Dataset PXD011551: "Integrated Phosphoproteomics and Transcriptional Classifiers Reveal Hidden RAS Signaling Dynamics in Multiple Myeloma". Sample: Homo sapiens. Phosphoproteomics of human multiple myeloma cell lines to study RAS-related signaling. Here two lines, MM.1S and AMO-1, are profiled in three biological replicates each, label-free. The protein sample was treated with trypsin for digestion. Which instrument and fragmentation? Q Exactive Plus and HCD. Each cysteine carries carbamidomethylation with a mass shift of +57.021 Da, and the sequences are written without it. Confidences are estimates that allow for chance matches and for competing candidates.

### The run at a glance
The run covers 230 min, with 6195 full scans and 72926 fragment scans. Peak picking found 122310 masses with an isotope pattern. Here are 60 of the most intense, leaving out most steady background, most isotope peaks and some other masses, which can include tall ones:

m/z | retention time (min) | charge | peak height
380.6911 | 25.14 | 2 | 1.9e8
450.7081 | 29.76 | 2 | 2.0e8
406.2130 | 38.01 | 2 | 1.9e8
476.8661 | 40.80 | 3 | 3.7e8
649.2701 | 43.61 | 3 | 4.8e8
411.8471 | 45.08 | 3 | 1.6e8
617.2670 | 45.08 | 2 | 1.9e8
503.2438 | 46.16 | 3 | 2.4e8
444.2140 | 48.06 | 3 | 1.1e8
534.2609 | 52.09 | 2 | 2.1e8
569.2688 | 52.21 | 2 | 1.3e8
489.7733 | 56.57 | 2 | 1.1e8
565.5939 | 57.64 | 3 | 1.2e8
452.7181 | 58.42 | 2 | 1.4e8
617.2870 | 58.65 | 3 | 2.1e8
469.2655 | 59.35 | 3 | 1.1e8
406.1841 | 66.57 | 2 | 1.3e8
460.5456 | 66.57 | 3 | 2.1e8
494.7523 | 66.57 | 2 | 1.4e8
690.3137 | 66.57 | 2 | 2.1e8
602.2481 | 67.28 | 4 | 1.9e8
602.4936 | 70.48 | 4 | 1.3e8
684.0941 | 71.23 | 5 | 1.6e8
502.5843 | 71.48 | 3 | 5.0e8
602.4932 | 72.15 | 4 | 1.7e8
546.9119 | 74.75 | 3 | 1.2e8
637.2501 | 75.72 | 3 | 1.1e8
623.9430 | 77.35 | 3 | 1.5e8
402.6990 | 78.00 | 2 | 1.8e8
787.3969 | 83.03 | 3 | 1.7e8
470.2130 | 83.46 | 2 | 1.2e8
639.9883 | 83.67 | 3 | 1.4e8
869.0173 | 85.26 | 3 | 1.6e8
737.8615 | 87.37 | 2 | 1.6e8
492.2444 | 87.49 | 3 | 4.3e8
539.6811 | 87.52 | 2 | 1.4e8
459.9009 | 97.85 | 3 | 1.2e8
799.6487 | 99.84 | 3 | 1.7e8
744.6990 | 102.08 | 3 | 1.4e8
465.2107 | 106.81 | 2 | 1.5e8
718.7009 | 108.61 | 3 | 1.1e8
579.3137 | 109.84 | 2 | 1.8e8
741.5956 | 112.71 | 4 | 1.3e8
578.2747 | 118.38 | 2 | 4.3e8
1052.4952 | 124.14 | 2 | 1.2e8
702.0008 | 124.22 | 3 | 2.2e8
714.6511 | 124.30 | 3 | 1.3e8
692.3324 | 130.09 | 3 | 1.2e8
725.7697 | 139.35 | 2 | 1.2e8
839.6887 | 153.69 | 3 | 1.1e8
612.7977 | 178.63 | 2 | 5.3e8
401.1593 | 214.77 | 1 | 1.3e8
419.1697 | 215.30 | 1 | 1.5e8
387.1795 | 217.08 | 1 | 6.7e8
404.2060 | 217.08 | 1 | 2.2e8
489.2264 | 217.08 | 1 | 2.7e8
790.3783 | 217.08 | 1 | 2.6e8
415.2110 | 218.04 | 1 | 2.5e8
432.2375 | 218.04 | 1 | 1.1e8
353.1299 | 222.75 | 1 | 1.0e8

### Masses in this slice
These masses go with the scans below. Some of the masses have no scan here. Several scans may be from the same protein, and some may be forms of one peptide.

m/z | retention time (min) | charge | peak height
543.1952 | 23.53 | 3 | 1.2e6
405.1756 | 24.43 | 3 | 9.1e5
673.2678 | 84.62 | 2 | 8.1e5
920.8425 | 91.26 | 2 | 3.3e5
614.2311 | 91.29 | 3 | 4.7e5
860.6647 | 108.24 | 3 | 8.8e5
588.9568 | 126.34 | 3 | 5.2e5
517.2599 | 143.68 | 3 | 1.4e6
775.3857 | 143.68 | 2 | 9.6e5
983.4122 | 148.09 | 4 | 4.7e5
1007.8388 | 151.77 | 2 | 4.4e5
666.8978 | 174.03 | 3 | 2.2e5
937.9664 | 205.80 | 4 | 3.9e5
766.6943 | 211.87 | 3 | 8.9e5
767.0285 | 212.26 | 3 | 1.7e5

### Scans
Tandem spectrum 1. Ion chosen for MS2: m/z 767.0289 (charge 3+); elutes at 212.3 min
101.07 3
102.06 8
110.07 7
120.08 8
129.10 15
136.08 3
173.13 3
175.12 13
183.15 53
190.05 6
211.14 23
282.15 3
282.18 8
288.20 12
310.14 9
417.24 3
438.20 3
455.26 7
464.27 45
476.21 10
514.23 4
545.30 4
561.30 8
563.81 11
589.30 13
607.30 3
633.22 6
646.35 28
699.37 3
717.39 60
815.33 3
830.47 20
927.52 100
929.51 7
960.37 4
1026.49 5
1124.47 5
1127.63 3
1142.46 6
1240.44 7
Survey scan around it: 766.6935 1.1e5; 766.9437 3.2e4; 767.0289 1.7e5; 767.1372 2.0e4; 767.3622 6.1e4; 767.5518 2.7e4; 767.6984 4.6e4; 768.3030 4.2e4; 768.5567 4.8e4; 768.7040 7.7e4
Interpretation: EPT[Phospho]PSIAS[Phospho]DISLPIATQELR at M+1, low or EPTPS[Phospho]IAS[Phospho]DISLPIATQELR at M+1, very low or EPT[Phospho]PSIASDIS[Phospho]LPIATQELR at M+1, very low or EPT[Phospho]PS[Phospho]IASDISLPIATQELR at M+1, very low
Same sequence; the site is what is uncertain.
Assignments under the best match: {"101.07": "imm. Q", "102.06": "a1", "175.12": "y1", "183.15": "LP-CO internal", "211.14": "LP internal", "282.18": "PIA internal", "288.20": "y2", "310.14": "b3-H3PO4", "417.24": "y3", "455.26": "y8-H2O 2+", "464.27": "y8 2+", "545.30": "y4", "607.30": "b6-H3PO4", "646.35": "y5", "699.37": "y6-H2O", "717.39": "y6", "830.47": "y7", "927.52": "y8", "960.37": "b9-H3PO4", "1127.63": "y10", "1240.44": "b11-H2O"}

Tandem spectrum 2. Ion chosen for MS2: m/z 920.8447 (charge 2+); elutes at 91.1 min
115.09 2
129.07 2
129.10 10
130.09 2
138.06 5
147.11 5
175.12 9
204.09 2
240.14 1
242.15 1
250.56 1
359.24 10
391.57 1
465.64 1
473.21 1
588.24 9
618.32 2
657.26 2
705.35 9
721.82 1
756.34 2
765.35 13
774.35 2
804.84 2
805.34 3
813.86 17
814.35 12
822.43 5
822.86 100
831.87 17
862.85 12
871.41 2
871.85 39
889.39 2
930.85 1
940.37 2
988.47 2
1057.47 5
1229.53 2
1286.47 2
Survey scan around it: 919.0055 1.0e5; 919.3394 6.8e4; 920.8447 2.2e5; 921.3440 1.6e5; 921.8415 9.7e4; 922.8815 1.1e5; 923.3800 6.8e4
Interpretation: DSGRGDS[Phospho]VS[Phospho]DSGSDALR, fairly high
Assignments: {"175.12": "y1", "359.24": "y3", "473.21": "b5", "588.24": "b6", "618.32": "y6", "657.26": "b7-H3PO4", "705.35": "y7", "814.35": "y16-H3PO4 2+", "871.85": "parent-H3PO4 2+", "889.39": "y9-H3PO4", "988.47": "y10-H3PO4"}

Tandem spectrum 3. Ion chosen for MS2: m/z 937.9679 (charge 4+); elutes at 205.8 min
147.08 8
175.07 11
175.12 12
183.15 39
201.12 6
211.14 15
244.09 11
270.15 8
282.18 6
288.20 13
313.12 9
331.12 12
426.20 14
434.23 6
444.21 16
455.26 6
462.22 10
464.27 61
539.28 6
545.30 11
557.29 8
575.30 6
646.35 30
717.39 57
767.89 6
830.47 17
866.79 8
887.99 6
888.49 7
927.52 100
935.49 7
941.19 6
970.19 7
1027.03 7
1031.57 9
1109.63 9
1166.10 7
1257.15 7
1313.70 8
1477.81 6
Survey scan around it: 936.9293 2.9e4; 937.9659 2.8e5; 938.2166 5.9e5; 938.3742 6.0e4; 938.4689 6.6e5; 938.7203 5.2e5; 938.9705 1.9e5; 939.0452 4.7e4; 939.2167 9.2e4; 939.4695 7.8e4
Interpretation: SSSSLLAS[Phospho]PGHISVKEPTPSIASDIS[Phospho]LPIATQELR, very low or SSSSLLASPGHISVKEPT[Phospho]PSIASDIS[Phospho]LPIATQELR, very low or SSSSLLAS[Phospho]PGHISVKEPT[Phospho]PSIASDISLPIATQELR, very low or SSSSLLASPGHIS[Phospho]VKEPTPSIASDIS[Phospho]LPIATQELR, very low
Same sequence; the site is what is uncertain.
Assignments under the best match: {"147.08": "a2", "175.07": "b2", "175.12": "y1", "183.15": "LP-CO internal", "201.12": "SL internal", "211.14": "LP internal", "244.09": "b3-H2O", "282.18": "PIA internal", "288.20": "y2", "331.12": "b4-H2O", "434.23": "a5", "444.21": "b5-H2O", "455.26": "y8-H2O 2+", "462.22": "b5", "464.27": "y8 2+", "545.30": "y4", "557.29": "b6-H2O", "575.30": "b6", "717.39": "y6", "830.47": "y7", "927.52": "y8", "1109.63": "y10-H3PO4", "1166.10": "b24-H3PO4 2+"}

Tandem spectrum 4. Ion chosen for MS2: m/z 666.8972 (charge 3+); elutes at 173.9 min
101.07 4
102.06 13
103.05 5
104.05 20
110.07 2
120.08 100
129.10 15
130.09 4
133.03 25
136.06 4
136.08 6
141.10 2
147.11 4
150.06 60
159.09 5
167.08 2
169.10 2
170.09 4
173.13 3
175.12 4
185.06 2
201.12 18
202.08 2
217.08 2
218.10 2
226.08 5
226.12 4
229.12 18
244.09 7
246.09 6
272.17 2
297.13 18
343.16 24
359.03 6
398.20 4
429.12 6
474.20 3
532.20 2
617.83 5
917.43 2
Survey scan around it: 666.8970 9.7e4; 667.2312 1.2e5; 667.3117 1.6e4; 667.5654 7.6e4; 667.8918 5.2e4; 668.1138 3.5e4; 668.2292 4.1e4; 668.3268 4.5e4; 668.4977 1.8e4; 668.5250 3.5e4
Interpretation: VENMSSNQDGNDS[Phospho]DEFM, low or VENMSS[Phospho]NQDGNDSDEFM, very low or VENMS[Phospho]SNQDGNDSDEFM, very low
Same sequence; the site is what is uncertain.
Assignments under the best match: {"101.07": "imm. Q", "102.06": "imm. E", "104.05": "imm. M", "120.08": "imm. F", "150.06": "y1", "201.12": "a2", "202.08": "SN internal", "218.10": "NM-CO internal", "226.08": "EN-H2O internal", "229.12": "b2", "244.09": "EN internal", "246.09": "NM internal", "297.13": "y2", "343.16": "b3", "474.20": "b4"}

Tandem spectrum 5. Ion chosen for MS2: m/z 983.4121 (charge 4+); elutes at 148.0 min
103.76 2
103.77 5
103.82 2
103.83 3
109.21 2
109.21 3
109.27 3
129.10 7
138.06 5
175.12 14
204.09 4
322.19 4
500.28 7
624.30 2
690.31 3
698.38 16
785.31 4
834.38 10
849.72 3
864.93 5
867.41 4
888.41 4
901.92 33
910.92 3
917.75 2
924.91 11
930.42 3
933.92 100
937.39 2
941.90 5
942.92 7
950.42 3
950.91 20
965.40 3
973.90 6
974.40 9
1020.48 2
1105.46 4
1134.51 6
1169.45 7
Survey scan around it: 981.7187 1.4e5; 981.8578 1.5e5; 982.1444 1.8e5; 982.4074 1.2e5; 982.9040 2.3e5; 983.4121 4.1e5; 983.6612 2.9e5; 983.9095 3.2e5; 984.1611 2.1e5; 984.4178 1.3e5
Interpretation: KTS[Phospho]IKS[Phospho]HMS[Phospho]GS[Phospho]PGPGGSNTAPSTPVIGGSDKPGMEEK, very low or KT[Phospho]S[Phospho]IKSHMS[Phospho]GS[Phospho]PGPGGSNTAPSTPVIGGSDKPGMEEK, very low or KT[Phospho]S[Phospho]IKS[Phospho]HMSGS[Phospho]PGPGGSNTAPSTPVIGGSDKPGMEEK, very low or KT[Phospho]SIKS[Phospho]HMS[Phospho]GS[Phospho]PGPGGSNTAPSTPVIGGSDKPGMEEK, very low
Same sequence; the site is what is uncertain.
Assignments under the best match: {"129.10": "y1-H2O", "624.30": "y12 2+", "690.31": "y6", "864.93": "y17 2+", "1020.48": "y9", "1134.51": "y11"}

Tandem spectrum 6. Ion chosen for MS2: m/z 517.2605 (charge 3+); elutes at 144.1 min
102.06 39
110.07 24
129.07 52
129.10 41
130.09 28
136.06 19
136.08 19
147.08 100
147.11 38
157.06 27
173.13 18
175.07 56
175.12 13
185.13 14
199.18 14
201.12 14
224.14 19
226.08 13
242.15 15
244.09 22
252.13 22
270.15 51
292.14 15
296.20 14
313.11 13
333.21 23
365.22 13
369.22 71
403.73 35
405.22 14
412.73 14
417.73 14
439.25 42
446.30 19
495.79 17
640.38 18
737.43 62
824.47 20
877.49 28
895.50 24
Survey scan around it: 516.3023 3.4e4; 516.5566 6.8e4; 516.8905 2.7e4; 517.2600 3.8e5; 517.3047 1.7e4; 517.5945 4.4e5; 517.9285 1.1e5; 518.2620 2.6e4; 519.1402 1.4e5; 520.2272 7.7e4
Interpretation: SSSSLLAS[Phospho]PGHISVK, fairly high
Assignments: {"110.07": "imm. H", "129.10": "y1-H2O", "130.09": "y1-NH3", "147.08": "a2", "147.11": "y1", "157.06": "b2-H2O", "173.13": "SL-CO internal", "175.07": "b2", "185.13": "LA internal", "201.12": "SL internal", "244.09": "b3-H2O", "292.14": "PGH internal", "333.21": "y3", "369.22": "y7 2+", "403.73": "y8-H3PO4 2+", "405.22": "PGHI internal", "439.25": "y9-H3PO4 2+", "446.30": "y4", "495.79": "y10-H3PO4 2+", "640.38": "y6", "737.43": "y7", "877.49": "y9-H3PO4"}

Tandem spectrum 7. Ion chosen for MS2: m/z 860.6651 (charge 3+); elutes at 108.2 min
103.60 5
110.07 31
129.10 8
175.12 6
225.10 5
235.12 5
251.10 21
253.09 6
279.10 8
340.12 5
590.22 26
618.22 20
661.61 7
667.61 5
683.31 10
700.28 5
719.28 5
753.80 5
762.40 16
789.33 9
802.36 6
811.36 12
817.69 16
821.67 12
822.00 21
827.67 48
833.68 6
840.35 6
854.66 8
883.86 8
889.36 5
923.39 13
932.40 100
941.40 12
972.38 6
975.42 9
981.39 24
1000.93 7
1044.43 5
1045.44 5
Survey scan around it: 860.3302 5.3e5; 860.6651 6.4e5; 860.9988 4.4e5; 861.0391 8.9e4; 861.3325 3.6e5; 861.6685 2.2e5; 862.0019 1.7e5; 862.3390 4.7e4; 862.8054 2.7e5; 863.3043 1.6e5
Interpretation: unassigned

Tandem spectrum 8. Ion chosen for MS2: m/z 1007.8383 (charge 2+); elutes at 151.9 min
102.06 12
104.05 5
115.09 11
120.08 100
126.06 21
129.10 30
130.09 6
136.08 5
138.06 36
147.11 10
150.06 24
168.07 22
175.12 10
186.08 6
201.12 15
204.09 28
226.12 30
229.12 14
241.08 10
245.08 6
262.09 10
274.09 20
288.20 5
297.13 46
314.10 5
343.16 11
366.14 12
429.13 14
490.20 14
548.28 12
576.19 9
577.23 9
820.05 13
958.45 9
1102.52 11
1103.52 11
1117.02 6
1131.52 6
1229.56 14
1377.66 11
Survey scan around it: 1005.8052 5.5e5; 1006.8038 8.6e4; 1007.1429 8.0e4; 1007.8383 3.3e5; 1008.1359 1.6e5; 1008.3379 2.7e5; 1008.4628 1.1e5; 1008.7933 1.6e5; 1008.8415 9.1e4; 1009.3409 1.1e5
Interpretation: VENM[Oxidation]SSNQDGNDS[Phospho]DEFM, low or VENM[Oxidation]SS[Phospho]NQDGNDSDEFM, very low
Same sequence; the site is what is uncertain.
Assignments under the best match: {"102.06": "imm. E", "104.05": "imm. M", "120.08": "imm. F", "150.06": "y1", "201.12": "a2", "229.12": "b2", "297.13": "y2", "343.16": "b3", "490.20": "b4", "577.23": "b5"}

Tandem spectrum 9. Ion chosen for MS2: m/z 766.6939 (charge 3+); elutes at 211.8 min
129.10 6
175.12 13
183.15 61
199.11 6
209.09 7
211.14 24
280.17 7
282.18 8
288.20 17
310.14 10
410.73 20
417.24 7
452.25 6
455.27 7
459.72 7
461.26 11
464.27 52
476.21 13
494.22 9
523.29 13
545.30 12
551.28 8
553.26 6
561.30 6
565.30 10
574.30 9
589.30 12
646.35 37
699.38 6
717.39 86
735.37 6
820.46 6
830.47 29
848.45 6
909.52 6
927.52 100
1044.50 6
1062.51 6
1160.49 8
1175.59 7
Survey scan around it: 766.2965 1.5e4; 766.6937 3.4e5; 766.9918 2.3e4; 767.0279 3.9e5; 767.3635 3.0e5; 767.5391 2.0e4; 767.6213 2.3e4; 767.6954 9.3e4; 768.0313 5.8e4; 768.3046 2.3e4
Interpretation: EPT[Phospho]PSIAS[Phospho]DISLPIATQELR, very low or EPT[Phospho]PSIASDIS[Phospho]LPIATQELR, very low or EPTPSIAS[Phospho]DIS[Phospho]LPIATQELR, very low or EPTPS[Phospho]IAS[Phospho]DISLPIATQELR, very low
Same sequence; the site is what is uncertain.
Assignments under the best match: {"175.12": "y1", "183.15": "LP-CO internal", "199.11": "a2", "209.09": "b2-H2O", "211.14": "LP internal", "282.18": "PIA internal", "288.20": "y2", "310.14": "b3-H3PO4", "417.24": "y3", "455.27": "y8-H2O 2+", "464.27": "y8 2+", "494.22": "b5-H3PO4", "545.30": "y4", "646.35": "y5", "699.38": "y6-H2O", "717.39": "y6", "830.47": "y7", "909.52": "y8-H2O", "927.52": "y8", "1160.49": "b11-H3PO4"}

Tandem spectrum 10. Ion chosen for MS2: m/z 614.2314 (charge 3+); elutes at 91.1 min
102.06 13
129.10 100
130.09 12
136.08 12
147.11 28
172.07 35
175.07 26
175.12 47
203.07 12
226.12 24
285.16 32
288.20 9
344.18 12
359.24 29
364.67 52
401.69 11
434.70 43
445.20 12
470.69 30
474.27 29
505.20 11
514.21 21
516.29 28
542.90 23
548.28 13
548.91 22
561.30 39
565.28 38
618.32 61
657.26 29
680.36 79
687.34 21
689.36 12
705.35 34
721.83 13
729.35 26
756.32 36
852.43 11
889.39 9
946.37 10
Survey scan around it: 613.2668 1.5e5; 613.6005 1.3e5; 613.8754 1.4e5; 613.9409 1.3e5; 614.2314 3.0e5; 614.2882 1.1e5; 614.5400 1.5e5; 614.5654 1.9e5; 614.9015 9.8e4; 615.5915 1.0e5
The same neutral mass as scan 2, at another charge and at about the same time. A modification may sit on another residue here, which would move the fragments between the two sites. Shared peaks include scan 2's y1, y3 and y6.
Interpretation: DSGRGDS[Phospho]VSDS[Phospho]GSDALR, low or DSGRGDS[Phospho]VS[Phospho]DSGSDALR, very low
Same sequence; the site is what is uncertain.
Assignments under the best match: {"175.07": "a2", "175.12": "y1", "203.07": "b2", "288.20": "y2", "344.18": "y7-H3PO4 2+", "359.24": "y3", "401.69": "y8-H3PO4 2+", "445.20": "y9-H3PO4 2+", "474.27": "y4", "561.30": "y5", "618.32": "y6", "657.26": "b7-H3PO4", "687.34": "y7-H3PO4", "756.32": "b8-H3PO4", "889.39": "y9-H3PO4"}

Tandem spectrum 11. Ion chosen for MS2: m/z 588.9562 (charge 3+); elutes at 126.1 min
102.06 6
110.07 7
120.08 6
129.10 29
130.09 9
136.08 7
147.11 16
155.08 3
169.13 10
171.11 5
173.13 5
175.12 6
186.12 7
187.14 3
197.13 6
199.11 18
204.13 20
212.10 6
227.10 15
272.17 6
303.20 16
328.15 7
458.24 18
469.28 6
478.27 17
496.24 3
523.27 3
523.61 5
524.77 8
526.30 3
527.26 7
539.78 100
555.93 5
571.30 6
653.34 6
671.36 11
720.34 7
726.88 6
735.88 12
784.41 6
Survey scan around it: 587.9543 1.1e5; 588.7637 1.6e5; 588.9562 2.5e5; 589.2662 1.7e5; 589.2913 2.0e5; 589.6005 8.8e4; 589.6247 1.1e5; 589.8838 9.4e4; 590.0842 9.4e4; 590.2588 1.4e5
Interpretation: VPETVADARQS[Phospho]IDVGK, high
Assignments: {"102.06": "imm. E", "129.10": "y1-H2O", "130.09": "y1-NH3", "147.11": "y1", "169.13": "a2", "186.12": "y2-H2O", "197.13": "b2", "204.13": "y2", "303.20": "y3", "328.15": "PET internal", "478.27": "y9-H3PO4 2+", "527.26": "y9 2+", "555.93": "y15 3+", "571.30": "y11-H3PO4 2+", "671.36": "y13-H3PO4 2+", "720.34": "y13 2+", "735.88": "y14-H3PO4 2+", "784.41": "y15-H3PO4 2+"}

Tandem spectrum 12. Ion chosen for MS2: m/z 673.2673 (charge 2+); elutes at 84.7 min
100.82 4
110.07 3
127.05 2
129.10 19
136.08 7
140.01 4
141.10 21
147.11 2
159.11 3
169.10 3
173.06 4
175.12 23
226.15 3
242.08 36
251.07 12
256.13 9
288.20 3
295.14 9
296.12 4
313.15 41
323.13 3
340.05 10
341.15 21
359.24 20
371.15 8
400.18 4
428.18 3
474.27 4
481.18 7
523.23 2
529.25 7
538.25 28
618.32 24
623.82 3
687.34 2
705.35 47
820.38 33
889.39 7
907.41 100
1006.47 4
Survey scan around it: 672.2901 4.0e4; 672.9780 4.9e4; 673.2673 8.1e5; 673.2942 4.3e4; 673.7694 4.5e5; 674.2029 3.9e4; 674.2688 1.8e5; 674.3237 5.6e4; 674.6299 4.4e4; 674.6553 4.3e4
Against scan 2, this peptide measures about 495.15 Da lighter. The peaks in common include that scan's y1, y3, y6 and y7.
Interpretation: GDS[Phospho]VSDSGSDALR, high
Assignments: {"173.06": "b2", "175.12": "y1", "242.08": "b3-H3PO4", "288.20": "y2", "340.05": "b3", "341.15": "b4-H3PO4", "359.24": "y3", "428.18": "b5-H3PO4", "474.27": "y4", "538.25": "y11-H3PO4 2+", "618.32": "y6", "687.34": "y7-H2O", "705.35": "y7", "820.38": "y8", "889.39": "y9-H2O", "907.41": "y9", "1006.47": "y10"}

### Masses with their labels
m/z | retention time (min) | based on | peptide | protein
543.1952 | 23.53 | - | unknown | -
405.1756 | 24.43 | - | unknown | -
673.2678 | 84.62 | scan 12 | GDS[Phospho]VSDSGSDALR | PDCD4
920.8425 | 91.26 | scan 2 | DSGRGDS[Phospho]VS[Phospho]DSGSDALR | PDCD4
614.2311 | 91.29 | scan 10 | DSGRGDS[Phospho]VSDS[Phospho]GSDALR (site uncertain) | PDCD4
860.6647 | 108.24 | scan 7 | unknown | -
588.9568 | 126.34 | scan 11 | VPETVADARQS[Phospho]IDVGK | FDX1
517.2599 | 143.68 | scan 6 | SSSSLLAS[Phospho]PGHISVK | ESYT2
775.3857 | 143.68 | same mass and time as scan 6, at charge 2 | SSSSLLAS[Phospho]PGHISVK | ESYT2
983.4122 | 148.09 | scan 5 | KTS[Phospho]IKS[Phospho]HMS[Phospho]GS[Phospho]PGPGGSNTAPSTPVIGGSDKPGMEEK (only a guess) | ESYT2, if the peptide is right
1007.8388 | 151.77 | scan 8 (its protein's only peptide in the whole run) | VENM[Oxidation]SSNQDGNDS[Phospho]DEFM (site uncertain) | CCDC25 (rests on one peptide)
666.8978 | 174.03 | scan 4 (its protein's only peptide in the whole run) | VENMSSNQDGNDS[Phospho]DEFM (site uncertain) | CCDC25 (rests on one peptide)
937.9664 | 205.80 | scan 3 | SSSSLLAS[Phospho]PGHISVKEPTPSIASDIS[Phospho]LPIATQELR (only a guess) | ESYT2, if the peptide is right
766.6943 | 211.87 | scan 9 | EPT[Phospho]PSIAS[Phospho]DISLPIATQELR (site uncertain) | ESYT2
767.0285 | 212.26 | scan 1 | EPT[Phospho]PSIAS[Phospho]DISLPIATQELR at M+1 (site uncertain) | ESYT2

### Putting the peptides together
- Scans 1, 6 and 9: 2 peptides of Extended synaptotagmin-2 (ESYT2, A0FGR8). These scans cover residues 736-770 of its 921 residues. Scans 3 and 5 may belong here too.
- Scans 2, 10 and 12: 2 peptides of Programmed cell death protein 4 (PDCD4, Q53EL6). These scans cover residues 70-86 of its 469 residues.